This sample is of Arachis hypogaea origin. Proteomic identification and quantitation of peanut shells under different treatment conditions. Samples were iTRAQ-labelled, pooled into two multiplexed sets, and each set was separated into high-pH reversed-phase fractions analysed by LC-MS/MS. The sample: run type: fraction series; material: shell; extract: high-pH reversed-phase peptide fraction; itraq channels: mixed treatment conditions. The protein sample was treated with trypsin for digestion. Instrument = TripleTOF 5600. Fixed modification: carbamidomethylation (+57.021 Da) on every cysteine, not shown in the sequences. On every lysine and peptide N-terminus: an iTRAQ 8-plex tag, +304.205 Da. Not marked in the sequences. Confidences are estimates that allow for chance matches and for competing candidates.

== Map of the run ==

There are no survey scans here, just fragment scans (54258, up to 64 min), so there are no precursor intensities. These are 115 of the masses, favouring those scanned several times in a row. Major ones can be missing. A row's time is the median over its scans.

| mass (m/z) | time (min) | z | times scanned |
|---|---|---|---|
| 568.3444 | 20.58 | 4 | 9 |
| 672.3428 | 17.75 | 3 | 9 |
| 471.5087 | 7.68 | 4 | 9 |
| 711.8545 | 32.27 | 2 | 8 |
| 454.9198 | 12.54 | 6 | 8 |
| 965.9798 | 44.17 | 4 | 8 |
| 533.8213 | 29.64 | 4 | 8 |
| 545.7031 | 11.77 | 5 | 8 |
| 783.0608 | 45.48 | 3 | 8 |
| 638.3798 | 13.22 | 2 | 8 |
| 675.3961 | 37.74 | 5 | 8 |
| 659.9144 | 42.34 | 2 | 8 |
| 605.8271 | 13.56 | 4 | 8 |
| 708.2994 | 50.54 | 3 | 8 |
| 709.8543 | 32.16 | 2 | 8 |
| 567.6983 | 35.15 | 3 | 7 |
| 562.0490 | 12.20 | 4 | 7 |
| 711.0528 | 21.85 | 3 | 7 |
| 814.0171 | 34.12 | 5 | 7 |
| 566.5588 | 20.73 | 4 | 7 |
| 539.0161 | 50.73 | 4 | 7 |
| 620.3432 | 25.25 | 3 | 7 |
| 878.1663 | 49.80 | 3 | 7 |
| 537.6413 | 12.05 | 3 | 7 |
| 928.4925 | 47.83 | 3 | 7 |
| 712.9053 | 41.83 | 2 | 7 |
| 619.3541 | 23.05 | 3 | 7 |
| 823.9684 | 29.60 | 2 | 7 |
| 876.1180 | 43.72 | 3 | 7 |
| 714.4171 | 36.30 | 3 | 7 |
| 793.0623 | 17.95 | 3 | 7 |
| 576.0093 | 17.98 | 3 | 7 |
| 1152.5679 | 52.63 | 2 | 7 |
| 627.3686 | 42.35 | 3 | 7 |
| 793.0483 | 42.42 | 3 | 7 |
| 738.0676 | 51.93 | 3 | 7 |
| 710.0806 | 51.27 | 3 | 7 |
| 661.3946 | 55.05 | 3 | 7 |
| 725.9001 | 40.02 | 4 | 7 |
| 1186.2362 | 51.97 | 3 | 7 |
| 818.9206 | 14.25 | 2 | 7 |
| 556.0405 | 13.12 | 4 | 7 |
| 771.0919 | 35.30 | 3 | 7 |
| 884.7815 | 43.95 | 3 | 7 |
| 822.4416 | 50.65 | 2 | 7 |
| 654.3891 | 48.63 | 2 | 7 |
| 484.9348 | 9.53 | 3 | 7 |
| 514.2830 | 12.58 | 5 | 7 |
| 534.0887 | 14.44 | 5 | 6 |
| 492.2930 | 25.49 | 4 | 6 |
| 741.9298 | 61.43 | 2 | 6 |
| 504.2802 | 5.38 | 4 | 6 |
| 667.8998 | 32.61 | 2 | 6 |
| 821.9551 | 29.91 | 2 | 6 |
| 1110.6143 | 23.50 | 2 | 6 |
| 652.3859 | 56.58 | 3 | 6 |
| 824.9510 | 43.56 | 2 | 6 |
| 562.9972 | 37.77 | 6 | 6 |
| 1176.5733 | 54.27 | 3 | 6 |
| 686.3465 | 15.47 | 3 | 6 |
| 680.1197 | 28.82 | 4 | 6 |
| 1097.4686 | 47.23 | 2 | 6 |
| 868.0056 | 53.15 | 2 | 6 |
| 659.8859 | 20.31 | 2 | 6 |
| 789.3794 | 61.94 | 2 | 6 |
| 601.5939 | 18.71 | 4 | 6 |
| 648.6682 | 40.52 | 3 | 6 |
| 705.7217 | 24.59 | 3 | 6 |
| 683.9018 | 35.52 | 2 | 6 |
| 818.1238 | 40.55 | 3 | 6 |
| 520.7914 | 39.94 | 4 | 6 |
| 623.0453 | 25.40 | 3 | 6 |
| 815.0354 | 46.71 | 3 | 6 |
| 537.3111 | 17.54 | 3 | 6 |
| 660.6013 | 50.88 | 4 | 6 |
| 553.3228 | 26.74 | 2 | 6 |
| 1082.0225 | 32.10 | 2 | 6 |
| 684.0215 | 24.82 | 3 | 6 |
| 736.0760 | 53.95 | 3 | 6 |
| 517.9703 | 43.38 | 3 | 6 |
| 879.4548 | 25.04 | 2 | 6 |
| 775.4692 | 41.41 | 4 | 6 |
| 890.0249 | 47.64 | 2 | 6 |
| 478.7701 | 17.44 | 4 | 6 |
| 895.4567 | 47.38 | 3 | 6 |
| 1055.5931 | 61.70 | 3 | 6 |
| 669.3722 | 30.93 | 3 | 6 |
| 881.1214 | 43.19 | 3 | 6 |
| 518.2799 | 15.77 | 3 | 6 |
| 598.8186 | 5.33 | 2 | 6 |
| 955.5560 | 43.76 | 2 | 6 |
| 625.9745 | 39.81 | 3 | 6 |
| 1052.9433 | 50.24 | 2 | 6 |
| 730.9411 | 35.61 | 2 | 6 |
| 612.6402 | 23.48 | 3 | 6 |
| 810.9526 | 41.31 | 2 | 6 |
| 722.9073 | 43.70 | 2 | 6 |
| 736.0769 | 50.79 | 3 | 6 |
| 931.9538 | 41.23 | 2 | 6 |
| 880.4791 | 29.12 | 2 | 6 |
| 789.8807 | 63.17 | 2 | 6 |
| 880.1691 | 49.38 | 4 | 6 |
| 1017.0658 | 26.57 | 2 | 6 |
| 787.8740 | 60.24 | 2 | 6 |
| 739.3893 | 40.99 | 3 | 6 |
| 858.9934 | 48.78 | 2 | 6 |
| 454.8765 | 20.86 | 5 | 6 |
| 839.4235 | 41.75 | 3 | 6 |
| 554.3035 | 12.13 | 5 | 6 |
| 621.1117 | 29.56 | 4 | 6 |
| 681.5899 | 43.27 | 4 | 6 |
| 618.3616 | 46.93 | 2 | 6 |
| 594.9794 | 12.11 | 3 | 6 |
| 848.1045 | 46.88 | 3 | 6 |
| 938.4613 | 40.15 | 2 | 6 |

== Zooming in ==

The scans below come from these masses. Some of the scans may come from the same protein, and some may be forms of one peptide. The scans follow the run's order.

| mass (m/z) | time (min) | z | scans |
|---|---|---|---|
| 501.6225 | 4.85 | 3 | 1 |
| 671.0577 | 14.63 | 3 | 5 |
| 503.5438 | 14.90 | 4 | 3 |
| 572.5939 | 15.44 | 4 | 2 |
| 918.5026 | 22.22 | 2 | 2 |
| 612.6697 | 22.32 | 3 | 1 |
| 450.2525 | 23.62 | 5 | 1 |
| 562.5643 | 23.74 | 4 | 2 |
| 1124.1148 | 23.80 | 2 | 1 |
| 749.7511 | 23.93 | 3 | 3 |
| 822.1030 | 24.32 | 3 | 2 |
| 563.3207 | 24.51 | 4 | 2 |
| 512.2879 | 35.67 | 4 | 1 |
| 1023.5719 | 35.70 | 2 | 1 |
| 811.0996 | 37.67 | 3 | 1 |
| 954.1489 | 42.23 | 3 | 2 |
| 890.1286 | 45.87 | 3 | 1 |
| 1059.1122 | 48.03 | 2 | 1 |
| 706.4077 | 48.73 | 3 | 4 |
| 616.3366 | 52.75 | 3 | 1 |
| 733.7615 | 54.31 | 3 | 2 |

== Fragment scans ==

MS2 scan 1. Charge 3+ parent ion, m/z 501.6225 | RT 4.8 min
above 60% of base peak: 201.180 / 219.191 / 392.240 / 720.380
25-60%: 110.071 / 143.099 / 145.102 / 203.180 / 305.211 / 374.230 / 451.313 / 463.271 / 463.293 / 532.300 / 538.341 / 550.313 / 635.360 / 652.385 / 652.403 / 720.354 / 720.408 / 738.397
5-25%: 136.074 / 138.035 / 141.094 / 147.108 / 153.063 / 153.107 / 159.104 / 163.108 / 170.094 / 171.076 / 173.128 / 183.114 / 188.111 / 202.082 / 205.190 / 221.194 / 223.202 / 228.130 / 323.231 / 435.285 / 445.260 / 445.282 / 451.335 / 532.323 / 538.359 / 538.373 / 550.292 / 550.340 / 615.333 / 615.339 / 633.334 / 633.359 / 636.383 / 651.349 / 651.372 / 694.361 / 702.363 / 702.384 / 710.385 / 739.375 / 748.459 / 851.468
Assigned peaks:
| m/z | ion |
|---|---|
| 451.313 | y1+ |
| 538.359 | y2+ |
| 652.385 | y3+ |
| 392.240 | b1+ |
| 463.271 | b2+ |
| 550.313 | b3+ |
| 651.372 | b4+ |
| 738.397 | b5+ |
| 851.468 | b6+ |
| 635.360 | y3-NH3+ |
| 748.459 | y4-NH3+ |
| 374.230 | y4-H2O++ |
| 445.260 | b2-H2O+ |
| 532.300 | b3-H2O+ |
| 633.359 | b4-H2O+ |
| 720.380 | b5-H2O+ |
| 435.285 | a2+ |
| 305.211 | whole tag |
Match: SASTSLNSK, 0.99
Source protein: T-complex protein 1 subunit delta (Ahy_B03g062418, A0A444ZUB2)

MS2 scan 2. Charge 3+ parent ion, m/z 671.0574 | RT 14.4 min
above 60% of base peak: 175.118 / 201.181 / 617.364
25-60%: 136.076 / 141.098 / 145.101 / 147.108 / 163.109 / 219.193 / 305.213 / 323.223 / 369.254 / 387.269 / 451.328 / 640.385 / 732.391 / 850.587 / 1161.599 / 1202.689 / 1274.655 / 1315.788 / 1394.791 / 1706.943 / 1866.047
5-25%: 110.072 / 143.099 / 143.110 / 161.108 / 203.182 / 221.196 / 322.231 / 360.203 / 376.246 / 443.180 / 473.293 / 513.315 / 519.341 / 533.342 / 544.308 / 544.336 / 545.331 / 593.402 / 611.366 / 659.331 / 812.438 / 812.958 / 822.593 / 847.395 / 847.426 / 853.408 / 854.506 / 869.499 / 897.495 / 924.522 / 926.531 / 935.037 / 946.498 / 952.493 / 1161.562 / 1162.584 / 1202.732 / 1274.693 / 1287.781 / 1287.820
Assigned peaks:
| m/z | ion |
|---|---|
| 175.118 | y1+ |
| 387.269 | y3+ |
| 617.364 | y5+ |
| 732.391 | y6+ |
| 847.426 | y7+ |
| 946.498 | y8+ |
| 1161.562 | y11+ |
| 1274.655 | y12+ |
| 369.254 | b1++ |
| 850.587 | b2+ |
| 533.342 | b5++ |
| 640.385 | b7++ |
| 1394.791 | b8+ |
| 812.958 | b10++ |
| 869.499 | b11++ |
| 822.593 | a2+ |
| 305.213 | whole tag |
Match: KLGGTVDDTELVR, 0.99
Source protein: T-complex protein 1 subunit delta (Ahy_B03g062418, A0A444ZUB2)

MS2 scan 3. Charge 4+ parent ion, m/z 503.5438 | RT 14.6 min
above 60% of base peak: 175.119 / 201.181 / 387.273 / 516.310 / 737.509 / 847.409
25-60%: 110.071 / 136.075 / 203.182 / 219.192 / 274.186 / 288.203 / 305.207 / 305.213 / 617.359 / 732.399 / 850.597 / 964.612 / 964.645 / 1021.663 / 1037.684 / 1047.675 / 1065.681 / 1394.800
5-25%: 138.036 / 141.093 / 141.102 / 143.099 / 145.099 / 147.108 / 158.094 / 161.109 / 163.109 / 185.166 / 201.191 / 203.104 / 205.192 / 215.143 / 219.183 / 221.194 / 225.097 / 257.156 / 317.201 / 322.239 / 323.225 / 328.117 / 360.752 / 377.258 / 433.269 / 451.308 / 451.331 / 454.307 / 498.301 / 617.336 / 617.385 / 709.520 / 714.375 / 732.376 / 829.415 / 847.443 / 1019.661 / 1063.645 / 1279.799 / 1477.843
The same neutral mass as scan 2, in a different charge state and at about the same time. Shared peaks include that scan's b2+, b8+, y1+, y3+, y5+, y6+ and y7+.
Assigned peaks:
| m/z | ion |
|---|---|
| 175.119 | y1+ |
| 274.186 | y2+ |
| 387.273 | y3+ |
| 516.310 | y4+ |
| 617.359 | y5+ |
| 732.399 | y6+ |
| 847.409 | y7+ |
| 737.509 | b1+ |
| 850.597 | b2+ |
| 454.307 | b3++ |
| 964.645 | b4+ |
| 1065.681 | b5+ |
| 1279.799 | b7+ |
| 1394.800 | b8+ |
| 158.094 | y1-NH3+ |
| 257.156 | y2-NH3+ |
| 498.301 | y4-H2O+ |
| 714.375 | y6-H2O+ |
| 829.415 | y7-H2O+ |
| 1047.675 | b5-H2O+ |
| 1477.843 | b9-H2O+ |
| 709.520 | a1+ |
| 1037.684 | a5+ |
| 305.213 | whole tag |
Match: KLGGTVDDTELVR, 0.99
Source protein: T-complex protein 1 subunit delta (Ahy_B03g062418, A0A444ZUB2)

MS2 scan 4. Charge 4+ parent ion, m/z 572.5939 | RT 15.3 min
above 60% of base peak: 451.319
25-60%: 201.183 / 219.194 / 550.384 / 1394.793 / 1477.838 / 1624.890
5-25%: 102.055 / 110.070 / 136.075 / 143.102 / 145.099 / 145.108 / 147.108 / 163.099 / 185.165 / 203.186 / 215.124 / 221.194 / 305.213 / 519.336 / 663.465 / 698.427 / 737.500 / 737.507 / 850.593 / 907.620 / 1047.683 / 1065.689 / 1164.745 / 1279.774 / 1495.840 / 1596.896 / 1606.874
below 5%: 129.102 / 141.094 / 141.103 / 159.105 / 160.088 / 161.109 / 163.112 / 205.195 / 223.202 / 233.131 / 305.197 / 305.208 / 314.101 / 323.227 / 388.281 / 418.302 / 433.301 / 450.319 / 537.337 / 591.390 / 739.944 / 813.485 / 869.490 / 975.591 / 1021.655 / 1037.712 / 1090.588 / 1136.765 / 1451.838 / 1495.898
Assigned peaks:
| m/z | ion |
|---|---|
| 451.319 | y1+ |
| 550.384 | y2+ |
| 663.465 | y3+ |
| 737.507 | b1+ |
| 850.593 | b2+ |
| 907.620 | b3+ |
| 1065.689 | b5+ |
| 1164.745 | b6+ |
| 1279.774 | b7+ |
| 1394.793 | b8+ |
| 1495.840 | b9+ |
| 1624.890 | b10+ |
| 869.490 | b11++ |
| 1047.683 | b5-H2O+ |
| 1477.838 | b9-H2O+ |
| 1606.874 | b10-H2O+ |
| 1596.896 | a10+ |
| 102.055 | Imm-E |
| 305.213 | whole tag |
Match: KLGGTVDDTELVK, 0.99
Source protein: a variant or close relative of T-complex protein 1 subunit delta (Ahy_B03g062418, A0A444ZUB2)

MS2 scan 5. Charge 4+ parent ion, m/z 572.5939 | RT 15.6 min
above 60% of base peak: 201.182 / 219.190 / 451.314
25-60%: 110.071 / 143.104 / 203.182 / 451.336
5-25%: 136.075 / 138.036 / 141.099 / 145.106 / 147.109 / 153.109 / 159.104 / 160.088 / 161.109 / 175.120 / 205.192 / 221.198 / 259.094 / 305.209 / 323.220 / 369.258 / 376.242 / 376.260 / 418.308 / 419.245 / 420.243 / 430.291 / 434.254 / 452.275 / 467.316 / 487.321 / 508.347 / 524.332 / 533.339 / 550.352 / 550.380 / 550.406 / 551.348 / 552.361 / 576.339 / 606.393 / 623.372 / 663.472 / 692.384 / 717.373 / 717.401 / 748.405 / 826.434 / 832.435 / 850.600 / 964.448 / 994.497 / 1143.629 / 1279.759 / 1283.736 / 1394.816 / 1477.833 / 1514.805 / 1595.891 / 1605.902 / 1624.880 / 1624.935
The same precursor as scan 4 and at about the same time. Recurring here: that scan's b2+, b7+, b8+, b10+, y1+, y2+ and y3+.
Assigned peaks:
| m/z | ion |
|---|---|
| 451.314 | y1+ |
| 550.380 | y2+ |
| 663.472 | y3+ |
| 369.258 | b1++ |
| 850.600 | b2+ |
| 533.339 | b5++ |
| 1279.759 | b7+ |
| 1394.816 | b8+ |
| 1624.880 | b10+ |
| 524.332 | b5-H2O++ |
| 1477.833 | b9-H2O+ |
| 305.209 | whole tag |
Match: KLGGTVDDTELVK, 0.99
Source protein: a variant or close relative of T-complex protein 1 subunit delta (Ahy_B03g062418, A0A444ZUB2)

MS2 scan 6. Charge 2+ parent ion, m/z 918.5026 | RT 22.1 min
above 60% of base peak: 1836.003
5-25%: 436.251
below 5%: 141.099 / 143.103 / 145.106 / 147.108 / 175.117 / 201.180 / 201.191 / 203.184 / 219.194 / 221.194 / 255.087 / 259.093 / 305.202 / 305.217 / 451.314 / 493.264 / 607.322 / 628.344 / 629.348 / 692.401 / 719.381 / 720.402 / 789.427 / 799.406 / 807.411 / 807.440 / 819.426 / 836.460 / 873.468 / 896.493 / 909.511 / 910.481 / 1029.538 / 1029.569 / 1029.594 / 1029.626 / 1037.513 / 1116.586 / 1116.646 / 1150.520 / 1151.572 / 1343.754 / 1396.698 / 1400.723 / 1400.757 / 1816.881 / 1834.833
Assigned peaks:
| m/z | ion |
|---|---|
| 175.117 | y1+ |
| 819.426 | y8+ |
| 1029.569 | y10+ |
| 1116.586 | y11+ |
| 1343.754 | y13+ |
| 1400.757 | y14+ |
| 436.251 | b1+ |
| 607.322 | b3+ |
| 720.402 | b4+ |
| 807.440 | b5+ |
| 789.427 | b5-H2O+ |
| 909.511 | prec-H2O++ |
| 1836.003 | prec+ |
Match: MGNLSPLTGTSGQIR, 0.50; or MGNISPLTGTSGQIR, 0.50
These differ only by I and L, which have the same mass.
Source protein: Cationic peroxidase 1 (PNC1, P22195)

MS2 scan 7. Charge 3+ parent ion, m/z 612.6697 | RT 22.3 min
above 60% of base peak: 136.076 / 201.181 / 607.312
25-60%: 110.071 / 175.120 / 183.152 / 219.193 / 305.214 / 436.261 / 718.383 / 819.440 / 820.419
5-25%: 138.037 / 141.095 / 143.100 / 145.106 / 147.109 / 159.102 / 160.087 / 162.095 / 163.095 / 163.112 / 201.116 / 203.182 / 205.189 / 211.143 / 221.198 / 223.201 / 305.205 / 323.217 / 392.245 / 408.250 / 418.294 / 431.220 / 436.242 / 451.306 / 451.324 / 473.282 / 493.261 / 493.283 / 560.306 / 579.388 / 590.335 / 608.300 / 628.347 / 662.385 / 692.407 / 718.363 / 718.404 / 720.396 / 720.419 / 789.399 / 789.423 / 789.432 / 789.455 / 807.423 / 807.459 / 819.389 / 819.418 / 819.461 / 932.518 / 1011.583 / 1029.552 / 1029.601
Assigned peaks:
| m/z | ion |
|---|---|
| 175.120 | y1+ |
| 473.282 | y4+ |
| 560.306 | y5+ |
| 718.383 | y7+ |
| 819.440 | y8+ |
| 932.518 | y9+ |
| 1029.552 | y10+ |
| 436.261 | b1+ |
| 493.283 | b2+ |
| 607.312 | b3+ |
| 720.396 | b4+ |
| 807.423 | b5+ |
| 789.423 | b5-H2O+ |
| 692.407 | a4+ |
| 305.214 | whole tag |
Match: MGNLSPLTGTSGQIR, 0.50; or MGNISPLTGTSGQIR, 0.50
These differ only by I and L, which have the same mass.
Source protein: Cationic peroxidase 1 (PNC1, P22195)

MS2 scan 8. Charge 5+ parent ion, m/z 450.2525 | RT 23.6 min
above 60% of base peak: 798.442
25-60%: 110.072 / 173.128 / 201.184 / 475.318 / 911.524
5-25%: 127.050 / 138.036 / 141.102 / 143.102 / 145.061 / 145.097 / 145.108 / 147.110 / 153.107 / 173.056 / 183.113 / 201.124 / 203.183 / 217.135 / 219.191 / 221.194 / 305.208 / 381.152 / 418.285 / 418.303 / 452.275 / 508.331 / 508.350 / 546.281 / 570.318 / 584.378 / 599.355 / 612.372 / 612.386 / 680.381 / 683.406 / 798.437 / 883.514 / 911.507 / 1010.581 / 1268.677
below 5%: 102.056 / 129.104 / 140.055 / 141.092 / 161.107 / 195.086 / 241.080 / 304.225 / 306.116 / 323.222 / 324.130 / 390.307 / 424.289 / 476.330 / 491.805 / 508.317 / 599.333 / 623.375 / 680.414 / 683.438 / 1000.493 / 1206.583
Assigned peaks:
| m/z | ion |
|---|---|
| 508.331 | y2+ |
| 623.375 | y3+ |
| 680.381 | y4+ |
| 418.303 | b1+ |
| 475.318 | b2+ |
| 612.372 | b3+ |
| 683.406 | b4+ |
| 798.442 | b5+ |
| 911.524 | b6+ |
| 1010.581 | b7+ |
| 570.318 | b8++ |
| 1268.677 | b9+ |
| 390.307 | a1+ |
| 584.378 | a3+ |
| 145.061 | int(GD-CO) |
| 173.056 | int(GD) |
| 173.128 | int(SL-CO) |
| 183.113 | int(SL-H2O) |
| 195.086 | int(GH) |
| 201.124 | int(SL) |
| 324.130 | int(HAD) |
| 381.152 | int(GHAD) |
| 102.056 | Imm-E |
| 110.072 | Imm-H |
Match: LGHADLVEEVSLGDGK, 0.99
Source protein: T-complex protein 1 subunit delta (Ahy_B03g062418, A0A444ZUB2)

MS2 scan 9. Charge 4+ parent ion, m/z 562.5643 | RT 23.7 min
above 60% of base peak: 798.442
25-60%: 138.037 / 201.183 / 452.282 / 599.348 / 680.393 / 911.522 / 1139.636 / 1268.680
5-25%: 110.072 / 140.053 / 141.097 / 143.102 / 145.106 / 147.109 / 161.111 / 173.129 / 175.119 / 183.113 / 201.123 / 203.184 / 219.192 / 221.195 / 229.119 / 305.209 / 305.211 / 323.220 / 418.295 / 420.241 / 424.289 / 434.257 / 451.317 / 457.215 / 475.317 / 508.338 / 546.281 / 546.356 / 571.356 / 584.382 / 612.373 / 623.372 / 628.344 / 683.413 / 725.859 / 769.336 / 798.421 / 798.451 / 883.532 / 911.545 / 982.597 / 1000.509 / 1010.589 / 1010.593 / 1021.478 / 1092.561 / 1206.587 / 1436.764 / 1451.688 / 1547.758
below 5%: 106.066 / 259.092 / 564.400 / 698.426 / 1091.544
Same neutral mass as scan 8, in a different charge state and at about the same time. Shared peaks include that scan's b4+, b5+, b6+, b7+, b9+, y2+, y3+ and y4+.
Assigned peaks:
| m/z | ion |
|---|---|
| 451.317 | y1+ |
| 508.338 | y2+ |
| 623.372 | y3+ |
| 680.393 | y4+ |
| 418.295 | b1+ |
| 475.317 | b2+ |
| 612.373 | b3+ |
| 683.413 | b4+ |
| 798.442 | b5+ |
| 911.522 | b6+ |
| 1010.593 | b7+ |
| 1139.636 | b8+ |
| 1268.680 | b9+ |
| 1436.764 | b11-H2O+ |
| 584.382 | a3+ |
| 883.532 | a6+ |
| 982.597 | a7+ |
| 173.129 | int(SL-CO) |
| 183.113 | int(SL-H2O) |
| 201.123 | int(SL) |
| 229.119 | int(DL) |
| 259.092 | int(EE) |
| 110.072 | Imm-H |
| 305.211 | whole tag |
Match: LGHADLVEEVSLGDGK, 0.99
Source protein: T-complex protein 1 subunit delta (Ahy_B03g062418, A0A444ZUB2)

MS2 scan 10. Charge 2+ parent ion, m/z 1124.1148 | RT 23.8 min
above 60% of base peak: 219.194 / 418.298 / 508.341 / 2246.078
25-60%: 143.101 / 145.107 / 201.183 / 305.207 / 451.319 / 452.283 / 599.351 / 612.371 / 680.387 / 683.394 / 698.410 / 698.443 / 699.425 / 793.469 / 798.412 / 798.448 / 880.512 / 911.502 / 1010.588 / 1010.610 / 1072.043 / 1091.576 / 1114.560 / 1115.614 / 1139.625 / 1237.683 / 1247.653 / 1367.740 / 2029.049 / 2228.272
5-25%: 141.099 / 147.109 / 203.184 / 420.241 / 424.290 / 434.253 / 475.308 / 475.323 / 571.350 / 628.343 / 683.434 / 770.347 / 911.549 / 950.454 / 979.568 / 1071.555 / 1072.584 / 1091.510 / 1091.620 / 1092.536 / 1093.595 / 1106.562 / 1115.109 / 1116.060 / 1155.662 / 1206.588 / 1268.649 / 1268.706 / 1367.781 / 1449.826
The same neutral mass as scan 8, in a different charge state and at about the same time. Shared peaks include that scan's b1+, b2+, b3+, b5+, b7+, y2+ and y4+.
Assigned peaks:
| m/z | ion |
|---|---|
| 451.319 | y1+ |
| 508.341 | y2+ |
| 680.387 | y4+ |
| 793.469 | y5+ |
| 880.512 | y6+ |
| 979.568 | y7+ |
| 1449.826 | y11+ |
| 418.298 | b1+ |
| 475.323 | b2+ |
| 612.371 | b3+ |
| 798.448 | b5+ |
| 1010.588 | b7+ |
| 1139.625 | b8+ |
| 1367.740 | b10+ |
| 1091.576 | y8-NH3+ |
| 1115.109 | prec-H2O++ |
| 1115.614 | prec-NH3++ |
Match: LGHADLVEEVSLGDGK, 0.90
Source protein: T-complex protein 1 subunit delta (Ahy_B03g062418, A0A444ZUB2)

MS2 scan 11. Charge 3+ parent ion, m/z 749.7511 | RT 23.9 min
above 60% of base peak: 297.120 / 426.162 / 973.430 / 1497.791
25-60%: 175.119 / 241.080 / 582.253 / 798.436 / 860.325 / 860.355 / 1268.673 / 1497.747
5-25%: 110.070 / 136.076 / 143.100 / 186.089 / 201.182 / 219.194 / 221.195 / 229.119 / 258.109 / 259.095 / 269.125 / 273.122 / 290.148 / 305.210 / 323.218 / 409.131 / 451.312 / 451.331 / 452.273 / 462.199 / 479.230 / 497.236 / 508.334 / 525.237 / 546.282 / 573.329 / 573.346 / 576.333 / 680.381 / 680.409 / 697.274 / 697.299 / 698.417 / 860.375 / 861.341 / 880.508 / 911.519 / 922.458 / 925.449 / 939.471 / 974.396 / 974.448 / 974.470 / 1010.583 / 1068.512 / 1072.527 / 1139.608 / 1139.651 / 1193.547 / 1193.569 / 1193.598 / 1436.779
The same neutral mass as scan 9, at another charge and at about the same time. Recurring here: scan 9's b5+, b6+, b7+, b8+, b9+, y1+, y2+ and y4+.
Assigned peaks:
| m/z | ion |
|---|---|
| 451.312 | y1+ |
| 508.334 | y2+ |
| 680.381 | y4+ |
| 880.508 | y6+ |
| 798.436 | b5+ |
| 911.519 | b6+ |
| 1010.583 | b7+ |
| 1139.651 | b8+ |
| 1268.673 | b9+ |
| 1436.779 | b11-H2O+ |
| 110.070 | Imm-H |
| 305.210 | whole tag |
Match: LGHADLVEEVSLGDGK, 0.99
Source protein: T-complex protein 1 subunit delta (Ahy_B03g062418, A0A444ZUB2)

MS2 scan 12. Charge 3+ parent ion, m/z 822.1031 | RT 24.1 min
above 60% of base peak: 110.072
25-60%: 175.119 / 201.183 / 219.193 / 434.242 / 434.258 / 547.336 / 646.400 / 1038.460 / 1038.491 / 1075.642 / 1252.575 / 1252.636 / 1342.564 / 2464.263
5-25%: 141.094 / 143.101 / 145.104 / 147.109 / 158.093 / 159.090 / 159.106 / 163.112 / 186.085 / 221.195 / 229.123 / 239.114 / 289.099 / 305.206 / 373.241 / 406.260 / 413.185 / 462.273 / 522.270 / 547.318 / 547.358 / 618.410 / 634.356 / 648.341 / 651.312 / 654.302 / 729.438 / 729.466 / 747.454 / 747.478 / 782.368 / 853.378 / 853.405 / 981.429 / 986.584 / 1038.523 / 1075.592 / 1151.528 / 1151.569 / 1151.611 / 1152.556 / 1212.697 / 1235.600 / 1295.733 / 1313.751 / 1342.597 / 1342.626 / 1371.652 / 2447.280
Assigned peaks:
| m/z | ion |
|---|---|
| 175.119 | y1+ |
| 654.302 | y5+ |
| 782.368 | y6+ |
| 853.405 | y7+ |
| 1038.491 | y9+ |
| 1151.569 | y10+ |
| 1252.636 | y11+ |
| 434.258 | b1+ |
| 547.336 | b2+ |
| 646.400 | b3+ |
| 747.454 | b4+ |
| 1075.642 | b8+ |
| 1212.697 | b9+ |
| 1313.751 | b10+ |
| 158.093 | y1-NH3+ |
| 1235.600 | y11-NH3+ |
| 1371.652 | y12-H2O+ |
| 729.438 | b4-H2O+ |
| 986.584 | b7-H2O+ |
| 1295.733 | b10-H2O+ |
| 406.260 | a1+ |
| 618.410 | a3+ |
| 239.114 | int(HT) |
| 289.099 | int(QC) |
| 110.072 | Imm-H |
Match: ELVTLSGAHTIGQAQCTAFR, 0.99
Source protein: Cationic peroxidase 1 (PNC1, P22195)

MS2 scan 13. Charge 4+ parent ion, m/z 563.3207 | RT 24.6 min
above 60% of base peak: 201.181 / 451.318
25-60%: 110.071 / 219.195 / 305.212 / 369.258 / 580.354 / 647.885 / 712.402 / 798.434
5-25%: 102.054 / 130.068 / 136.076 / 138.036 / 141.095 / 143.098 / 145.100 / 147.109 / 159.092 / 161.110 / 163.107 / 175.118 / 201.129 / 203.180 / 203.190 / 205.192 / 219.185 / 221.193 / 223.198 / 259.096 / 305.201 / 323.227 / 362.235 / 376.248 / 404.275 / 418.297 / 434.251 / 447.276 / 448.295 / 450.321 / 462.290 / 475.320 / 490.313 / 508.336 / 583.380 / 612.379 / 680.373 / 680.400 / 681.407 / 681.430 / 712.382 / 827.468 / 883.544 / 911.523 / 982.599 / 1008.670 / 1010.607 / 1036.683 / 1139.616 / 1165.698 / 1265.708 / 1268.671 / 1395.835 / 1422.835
Assigned peaks:
| m/z | ion |
|---|---|
| 451.318 | y1+ |
| 508.336 | y2+ |
| 680.400 | y4+ |
| 418.297 | b1+ |
| 475.320 | b2+ |
| 612.379 | b3+ |
| 798.434 | b5+ |
| 911.523 | b6+ |
| 1010.607 | b7+ |
| 1139.616 | b8+ |
| 1268.671 | b9+ |
| 982.599 | a7+ |
| 102.054 | Imm-E |
| 110.071 | Imm-H |
| 305.212 | whole tag |
| 681.407 | y4+ M+1 |
Match: LGHADLVEEVSLGDGK with an M+3 precursor, 0.99
Source protein: T-complex protein 1 subunit delta (Ahy_B03g062418, A0A444ZUB2)

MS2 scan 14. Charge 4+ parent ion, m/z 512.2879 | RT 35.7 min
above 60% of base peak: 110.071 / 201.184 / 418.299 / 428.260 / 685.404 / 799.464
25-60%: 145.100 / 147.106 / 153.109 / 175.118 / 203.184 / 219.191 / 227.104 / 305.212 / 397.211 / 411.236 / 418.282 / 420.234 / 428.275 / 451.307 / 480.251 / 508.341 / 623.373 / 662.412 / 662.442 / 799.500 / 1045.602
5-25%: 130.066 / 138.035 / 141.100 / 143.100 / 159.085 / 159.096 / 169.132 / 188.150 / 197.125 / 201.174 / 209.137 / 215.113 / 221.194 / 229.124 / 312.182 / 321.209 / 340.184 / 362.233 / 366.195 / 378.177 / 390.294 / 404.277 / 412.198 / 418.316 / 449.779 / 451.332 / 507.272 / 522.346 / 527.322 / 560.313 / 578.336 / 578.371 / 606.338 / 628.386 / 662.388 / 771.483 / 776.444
Assigned peaks:
| m/z | ion |
|---|---|
| 175.118 | y1+ |
| 420.234 | b1+ |
| 507.272 | b2+ |
| 606.338 | b3+ |
| 776.444 | b5+ |
| 215.113 | y2-NH3+ |
| 305.212 | whole tag |
Match: DSVVALGGPSWTVQLGR, 0.70; or IPFHVFFTEDGK with an M+1 precursor, 0.15; or none of these, 0.15
More than one peptide fits the precursor and some of the fragments.
Source protein: a variant or close relative of Cationic peroxidase 1 (PNC1, P22195), if the peptide is right

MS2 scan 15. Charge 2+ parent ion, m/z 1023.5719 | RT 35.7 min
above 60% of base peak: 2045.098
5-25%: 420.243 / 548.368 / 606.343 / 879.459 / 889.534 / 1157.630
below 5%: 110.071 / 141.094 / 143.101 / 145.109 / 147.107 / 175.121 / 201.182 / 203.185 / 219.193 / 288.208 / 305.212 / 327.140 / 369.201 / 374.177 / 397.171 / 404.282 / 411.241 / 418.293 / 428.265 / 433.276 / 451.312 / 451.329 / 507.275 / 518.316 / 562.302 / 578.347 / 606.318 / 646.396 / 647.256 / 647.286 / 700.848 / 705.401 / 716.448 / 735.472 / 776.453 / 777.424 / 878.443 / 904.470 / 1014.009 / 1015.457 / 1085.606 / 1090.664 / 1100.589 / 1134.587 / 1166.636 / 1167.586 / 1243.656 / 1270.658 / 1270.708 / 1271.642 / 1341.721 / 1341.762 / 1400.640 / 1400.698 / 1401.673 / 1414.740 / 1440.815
Assigned peaks:
| m/z | ion |
|---|---|
| 175.121 | y1+ |
| 1100.589 | y10+ |
| 1157.630 | y11+ |
| 1270.708 | y12+ |
| 1341.721 | y13+ |
| 1440.815 | y14+ |
| 420.243 | b1+ |
| 507.275 | b2+ |
| 606.343 | b3+ |
| 705.401 | b4+ |
| 776.453 | b5+ |
| 889.534 | b6+ |
| 578.347 | a3+ |
| 305.212 | whole tag |
Match: DSVVALGGPSWTVQLGR, 0.99
Source protein: a variant or close relative of Cationic peroxidase 1 (PNC1, P22195)

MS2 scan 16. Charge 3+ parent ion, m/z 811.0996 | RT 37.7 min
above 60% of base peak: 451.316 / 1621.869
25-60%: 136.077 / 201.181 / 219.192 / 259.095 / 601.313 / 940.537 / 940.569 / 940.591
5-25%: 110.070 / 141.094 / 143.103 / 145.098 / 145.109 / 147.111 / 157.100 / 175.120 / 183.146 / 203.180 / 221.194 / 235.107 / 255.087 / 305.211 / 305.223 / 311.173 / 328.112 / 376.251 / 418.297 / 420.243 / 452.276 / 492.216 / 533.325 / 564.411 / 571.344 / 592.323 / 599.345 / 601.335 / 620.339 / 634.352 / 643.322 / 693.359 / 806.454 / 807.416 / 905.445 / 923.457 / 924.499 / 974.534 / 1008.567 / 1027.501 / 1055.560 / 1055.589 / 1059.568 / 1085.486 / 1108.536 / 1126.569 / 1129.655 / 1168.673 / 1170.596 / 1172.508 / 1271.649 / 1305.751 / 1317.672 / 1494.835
Assigned peaks: no ion series assigned
Match: none found

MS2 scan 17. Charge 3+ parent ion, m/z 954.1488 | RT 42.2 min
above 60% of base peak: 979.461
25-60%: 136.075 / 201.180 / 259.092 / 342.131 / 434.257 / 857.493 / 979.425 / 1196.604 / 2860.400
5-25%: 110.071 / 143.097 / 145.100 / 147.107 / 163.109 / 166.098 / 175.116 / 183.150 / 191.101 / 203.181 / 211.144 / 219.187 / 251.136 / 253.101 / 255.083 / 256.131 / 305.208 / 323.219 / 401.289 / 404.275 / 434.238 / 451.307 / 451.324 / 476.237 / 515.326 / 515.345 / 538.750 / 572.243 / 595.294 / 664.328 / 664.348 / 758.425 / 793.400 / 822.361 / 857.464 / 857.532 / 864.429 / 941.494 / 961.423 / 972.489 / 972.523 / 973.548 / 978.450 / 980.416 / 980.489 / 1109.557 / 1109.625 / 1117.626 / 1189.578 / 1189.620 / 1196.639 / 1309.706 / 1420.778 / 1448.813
Assigned peaks:
| m/z | ion |
|---|---|
| 175.116 | y1+ |
| 401.289 | y3+ |
| 515.326 | y4+ |
| 758.425 | y6+ |
| 857.493 | y7+ |
| 972.523 | y8+ |
| 1109.557 | y9+ |
| 1196.604 | y10+ |
| 1309.706 | y11+ |
| 941.494 | y16++ |
| 434.257 | b1+ |
| 664.348 | b3+ |
| 793.400 | b4+ |
| 864.429 | b5+ |
| 979.461 | b6+ |
| 1189.578 | b8+ |
| 961.423 | b6-H2O+ |
| 183.150 | int(PI-CO) |
| 211.144 | int(PI) |
| 259.092 | int(EE) |
| 110.071 | Imm-H |
| 136.075 | Imm-Y |
Match: ETEEADPIYAQLSHDVNENLLR, 0.99
Source protein: Uncharacterized protein (Ahy_Scaffold6g107959, A0A444WP23)

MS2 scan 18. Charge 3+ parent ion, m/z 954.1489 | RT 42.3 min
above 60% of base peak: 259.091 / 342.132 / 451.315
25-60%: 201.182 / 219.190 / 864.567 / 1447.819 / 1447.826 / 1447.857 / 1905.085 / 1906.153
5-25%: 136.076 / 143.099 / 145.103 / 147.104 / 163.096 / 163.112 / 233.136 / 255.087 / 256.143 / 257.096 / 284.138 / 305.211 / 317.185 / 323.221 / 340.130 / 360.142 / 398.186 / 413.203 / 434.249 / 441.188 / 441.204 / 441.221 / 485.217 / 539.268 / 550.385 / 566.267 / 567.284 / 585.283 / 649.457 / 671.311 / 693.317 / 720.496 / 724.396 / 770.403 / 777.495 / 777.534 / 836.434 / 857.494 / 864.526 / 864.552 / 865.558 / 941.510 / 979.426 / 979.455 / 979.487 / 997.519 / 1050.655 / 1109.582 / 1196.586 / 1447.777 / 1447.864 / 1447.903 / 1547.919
Same precursor as scan 17 and at about the same time. Shared peaks include scan 17's b1+, b6+, y7+, y9+, y10+ and y16++.
Assigned peaks:
| m/z | ion |
|---|---|
| 857.494 | y7+ |
| 1109.582 | y9+ |
| 1196.586 | y10+ |
| 836.434 | y14++ |
| 941.510 | y16++ |
| 434.249 | b1+ |
| 979.455 | b6+ |
| 136.076 | Imm-Y |
Match: ETEEADPIYAQLSHDVNENLLR, 0.90
Source protein: Uncharacterized protein (Ahy_Scaffold6g107959, A0A444WP23)

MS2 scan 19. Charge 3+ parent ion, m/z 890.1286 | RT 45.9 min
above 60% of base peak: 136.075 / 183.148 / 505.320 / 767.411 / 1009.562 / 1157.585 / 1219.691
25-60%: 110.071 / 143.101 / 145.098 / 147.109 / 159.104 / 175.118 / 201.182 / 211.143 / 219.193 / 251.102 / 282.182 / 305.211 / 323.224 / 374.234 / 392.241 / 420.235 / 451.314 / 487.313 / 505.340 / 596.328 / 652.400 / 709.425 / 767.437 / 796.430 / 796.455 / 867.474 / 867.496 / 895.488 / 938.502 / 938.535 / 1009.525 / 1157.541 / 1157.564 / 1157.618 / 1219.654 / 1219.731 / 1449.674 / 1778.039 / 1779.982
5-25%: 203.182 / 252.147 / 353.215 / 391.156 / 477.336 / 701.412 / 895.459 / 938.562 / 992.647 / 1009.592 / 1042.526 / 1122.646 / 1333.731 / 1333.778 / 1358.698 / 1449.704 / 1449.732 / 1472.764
Assigned peaks:
| m/z | ion |
|---|---|
| 175.118 | y1+ |
| 596.328 | y5+ |
| 796.430 | y7+ |
| 867.474 | y8+ |
| 938.502 | y9+ |
| 1009.562 | y10+ |
| 1122.646 | y11+ |
| 1219.691 | y12+ |
| 392.241 | b1+ |
| 505.320 | b2+ |
| 652.400 | b3+ |
| 767.437 | b4+ |
| 895.488 | b5+ |
| 1157.585 | b7+ |
| 1449.674 | b9+ |
| 487.313 | b2-H2O+ |
| 477.336 | a2+ |
| 282.182 | int(PIA) |
| 110.071 | Imm-H |
| 136.075 | Imm-Y |
| 305.211 | whole tag |
Match: SIFDQFDYEPIAAASLGQVHR, 0.99
Source protein: ABC1 atypical kinase-like domain-containing protein (Ahy_A03g011939, A0A445DS56)

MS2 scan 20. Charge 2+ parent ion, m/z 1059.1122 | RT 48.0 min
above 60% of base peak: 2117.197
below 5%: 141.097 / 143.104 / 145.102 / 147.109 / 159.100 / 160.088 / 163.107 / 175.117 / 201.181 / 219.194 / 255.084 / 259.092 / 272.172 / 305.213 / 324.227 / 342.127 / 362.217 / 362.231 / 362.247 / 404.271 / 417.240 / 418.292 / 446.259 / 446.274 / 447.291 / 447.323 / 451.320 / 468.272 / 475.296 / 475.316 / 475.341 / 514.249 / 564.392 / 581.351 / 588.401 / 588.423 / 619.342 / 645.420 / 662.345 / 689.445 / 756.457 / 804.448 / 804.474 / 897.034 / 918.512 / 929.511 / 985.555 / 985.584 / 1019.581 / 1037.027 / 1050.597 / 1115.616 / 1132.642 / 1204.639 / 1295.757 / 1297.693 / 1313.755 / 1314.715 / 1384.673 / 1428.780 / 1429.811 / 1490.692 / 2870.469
Assigned peaks:
| m/z | ion |
|---|---|
| 175.117 | y1+ |
| 446.274 | y4+ |
| 662.345 | y6+ |
| 985.555 | y9+ |
| 1313.755 | y12+ |
| 1428.780 | y13+ |
| 362.231 | b1+ |
| 475.316 | b2+ |
| 588.401 | b3+ |
| 689.445 | b4+ |
| 804.474 | b5+ |
| 918.512 | b6+ |
| 1019.581 | b7+ |
| 1132.642 | b8+ |
| 1295.757 | y12-H2O+ |
| 1115.616 | b8-NH3+ |
| 447.323 | a2+ |
| 1050.597 | prec-NH3++ |
| 2117.197 | prec+ |
| 305.213 | whole tag |
Match: GLLTDNTLPLLTDSALR, 0.99
Source protein: SAM domain-containing protein (Ahy_B10g104062, A0A444X4N2)

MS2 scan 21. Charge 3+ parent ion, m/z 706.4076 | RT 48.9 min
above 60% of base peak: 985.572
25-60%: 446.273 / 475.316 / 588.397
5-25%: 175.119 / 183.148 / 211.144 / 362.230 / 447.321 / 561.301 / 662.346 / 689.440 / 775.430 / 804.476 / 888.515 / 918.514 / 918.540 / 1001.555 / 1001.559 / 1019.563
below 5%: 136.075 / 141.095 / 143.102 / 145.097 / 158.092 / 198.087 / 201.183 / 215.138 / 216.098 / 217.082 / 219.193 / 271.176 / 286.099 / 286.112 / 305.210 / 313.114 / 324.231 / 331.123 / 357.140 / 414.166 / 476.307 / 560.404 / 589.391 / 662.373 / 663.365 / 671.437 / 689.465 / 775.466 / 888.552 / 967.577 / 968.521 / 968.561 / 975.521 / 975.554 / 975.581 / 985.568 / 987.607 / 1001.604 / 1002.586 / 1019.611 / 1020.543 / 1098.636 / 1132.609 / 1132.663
Same neutral mass as scan 20, at another charge. The peaks in common include scan 20's b5+, b6+, b7+, b8+, y1+, y4+, y6+ and y9+.
Assigned peaks:
| m/z | ion |
|---|---|
| 175.119 | y1+ |
| 446.273 | y4+ |
| 561.301 | y5+ |
| 662.346 | y6+ |
| 775.430 | y7+ |
| 888.515 | y8+ |
| 985.568 | y9+ |
| 1098.636 | y10+ |
| 362.230 | b1+ |
| 475.316 | b2+ |
| 588.397 | b3+ |
| 689.440 | b4+ |
| 804.476 | b5+ |
| 918.514 | b6+ |
| 1019.563 | b7+ |
| 1132.663 | b8+ |
| 158.092 | y1-NH3+ |
| 271.176 | y2-NH3+ |
| 671.437 | b4-H2O+ |
| 1001.555 | b7-H2O+ |
| 447.321 | a2+ |
| 560.404 | a3+ |
| 183.148 | int(LP-CO) |
| 198.087 | int(NT-H2O) |
| 211.144 | int(LP) |
| 215.138 | int(LT) |
| 216.098 | int(NT) |
| 217.082 | int(TD) |
| 313.114 | int(TDN-H2O) |
| 331.123 | int(TDN) |
| 305.210 | whole tag |
Match: GLLTDNTLPLLTDSALR, 0.99
Source protein: SAM domain-containing protein (Ahy_B10g104062, A0A444X4N2)

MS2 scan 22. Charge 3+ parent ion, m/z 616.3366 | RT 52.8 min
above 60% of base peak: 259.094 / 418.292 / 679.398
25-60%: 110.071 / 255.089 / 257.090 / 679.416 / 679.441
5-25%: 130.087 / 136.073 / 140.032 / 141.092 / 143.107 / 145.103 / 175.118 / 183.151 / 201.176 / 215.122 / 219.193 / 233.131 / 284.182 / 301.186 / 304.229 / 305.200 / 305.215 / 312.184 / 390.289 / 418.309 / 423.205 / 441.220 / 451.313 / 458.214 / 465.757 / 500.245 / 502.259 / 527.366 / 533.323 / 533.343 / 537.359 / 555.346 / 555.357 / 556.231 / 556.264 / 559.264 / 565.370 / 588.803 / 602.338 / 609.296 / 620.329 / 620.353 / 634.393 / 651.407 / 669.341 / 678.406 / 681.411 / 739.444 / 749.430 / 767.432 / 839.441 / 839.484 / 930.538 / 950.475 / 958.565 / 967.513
Assigned peaks:
| m/z | ion |
|---|---|
| 175.118 | y1+ |
| 312.184 | y2+ |
| 441.220 | y3+ |
| 669.341 | y5+ |
| 839.441 | y7+ |
| 967.513 | y8+ |
| 418.292 | b1+ |
| 533.323 | b2+ |
| 620.353 | b3+ |
| 767.432 | b4+ |
| 423.205 | y3-H2O+ |
| 950.475 | y8-NH3+ |
| 602.338 | b3-H2O+ |
| 110.071 | Imm-H |
| 305.215 | whole tag |
Match: IDSFLQGLIDEHR, 0.99
Source protein: Cytochrome P450 (Ahy_Scaffold1g106952, A0A444WTM2)

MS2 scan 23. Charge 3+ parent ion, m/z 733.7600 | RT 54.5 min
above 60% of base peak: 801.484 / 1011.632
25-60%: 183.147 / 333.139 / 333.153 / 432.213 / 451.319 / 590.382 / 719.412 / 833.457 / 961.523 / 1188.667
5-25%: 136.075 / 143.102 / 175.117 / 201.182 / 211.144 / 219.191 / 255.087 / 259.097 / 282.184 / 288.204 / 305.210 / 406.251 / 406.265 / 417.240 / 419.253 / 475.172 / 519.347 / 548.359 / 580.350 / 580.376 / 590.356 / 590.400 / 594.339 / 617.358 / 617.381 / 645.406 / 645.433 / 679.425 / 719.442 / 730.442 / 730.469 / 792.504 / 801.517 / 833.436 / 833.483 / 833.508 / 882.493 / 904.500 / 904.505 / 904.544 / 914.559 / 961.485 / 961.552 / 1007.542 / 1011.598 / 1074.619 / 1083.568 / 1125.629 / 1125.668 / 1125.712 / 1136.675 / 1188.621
Assigned peaks:
| m/z | ion |
|---|---|
| 175.117 | y1+ |
| 288.204 | y2+ |
| 417.240 | y3+ |
| 617.358 | y5+ |
| 730.442 | y6+ |
| 801.484 | y7+ |
| 914.559 | y8+ |
| 1011.632 | y9+ |
| 1125.668 | y10+ |
| 406.265 | b1+ |
| 519.347 | b2+ |
| 590.382 | b3+ |
| 719.412 | b4+ |
| 833.457 | b5+ |
| 904.505 | b6+ |
| 961.523 | b7+ |
| 1074.619 | b8+ |
| 1188.667 | b9+ |
| 211.144 | int(PI) |
| 282.184 | int(PIA) |
Match: TLAENAGLNPIAIVTELR, 0.99
Source protein: T-complex protein 1 subunit delta (Ahy_B03g062418, A0A444ZUB2)

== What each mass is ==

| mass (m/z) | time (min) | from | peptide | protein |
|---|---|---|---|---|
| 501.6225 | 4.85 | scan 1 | SASTSLNSK | T-complex protein 1 subunit delta (A0A444ZUB2) |
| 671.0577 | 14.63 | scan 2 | KLGGTVDDTELVR | T-complex protein 1 subunit delta (A0A444ZUB2) |
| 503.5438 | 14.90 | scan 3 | KLGGTVDDTELVR | T-complex protein 1 subunit delta (A0A444ZUB2) |
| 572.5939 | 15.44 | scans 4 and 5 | KLGGTVDDTELVK | a variant or close relative of T-complex protein 1 subunit delta (A0A444ZUB2) |
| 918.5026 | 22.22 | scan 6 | MGNLSPLTGTSGQIR (I or L uncertain) | PNC1 |
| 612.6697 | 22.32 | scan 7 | MGNLSPLTGTSGQIR (I or L uncertain) | PNC1 |
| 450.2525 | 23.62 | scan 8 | LGHADLVEEVSLGDGK | T-complex protein 1 subunit delta (A0A444ZUB2) |
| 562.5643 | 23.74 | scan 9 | LGHADLVEEVSLGDGK | T-complex protein 1 subunit delta (A0A444ZUB2) |
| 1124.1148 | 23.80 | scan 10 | LGHADLVEEVSLGDGK | T-complex protein 1 subunit delta (A0A444ZUB2) |
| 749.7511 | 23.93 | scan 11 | LGHADLVEEVSLGDGK | T-complex protein 1 subunit delta (A0A444ZUB2) |
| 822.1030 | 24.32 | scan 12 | ELVTLSGAHTIGQAQCTAFR | PNC1 |
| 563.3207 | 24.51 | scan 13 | LGHADLVEEVSLGDGK with an M+3 precursor | T-complex protein 1 subunit delta (A0A444ZUB2) |
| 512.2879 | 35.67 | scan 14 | DSVVALGGPSWTVQLGR (uncertain) | a variant or close relative of PNC1, if the peptide is right |
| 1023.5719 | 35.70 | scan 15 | DSVVALGGPSWTVQLGR | a variant or close relative of PNC1 |
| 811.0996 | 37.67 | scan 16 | no label | - |
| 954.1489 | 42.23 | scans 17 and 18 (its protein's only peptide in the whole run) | ETEEADPIYAQLSHDVNENLLR | Uncharacterized protein (A0A444WP23) (rests on one peptide) |
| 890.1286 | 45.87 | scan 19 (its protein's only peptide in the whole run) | SIFDQFDYEPIAAASLGQVHR | ABC1 atypical kinase-like domain-containing protein (A0A445DS56) (rests on one peptide) |
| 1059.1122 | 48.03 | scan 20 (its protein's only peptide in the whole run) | GLLTDNTLPLLTDSALR | SAM domain-containing protein (A0A444X4N2) (rests on one peptide) |
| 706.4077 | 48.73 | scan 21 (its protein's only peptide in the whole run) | GLLTDNTLPLLTDSALR | SAM domain-containing protein (A0A444X4N2) (rests on one peptide) |
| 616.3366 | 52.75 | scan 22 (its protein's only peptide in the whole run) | IDSFLQGLIDEHR | Cytochrome P450 (A0A444WTM2) (rests on one peptide) |
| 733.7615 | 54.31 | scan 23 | TLAENAGLNPIAIVTELR | T-complex protein 1 subunit delta (A0A444ZUB2) |

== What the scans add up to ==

- Scans 1, 2, 3, 4, 5, 8, 9, 10, 11, 13 and 23: 5 peptides of T-complex protein 1 subunit delta (Ahy_B03g062418, A0A444ZUB2) or of its close relatives.
- Scans 6, 7, 12 and 15: 3 peptides of Cationic peroxidase 1 (PNC1, P22195) or of its close relatives. Scan 14 may belong here too.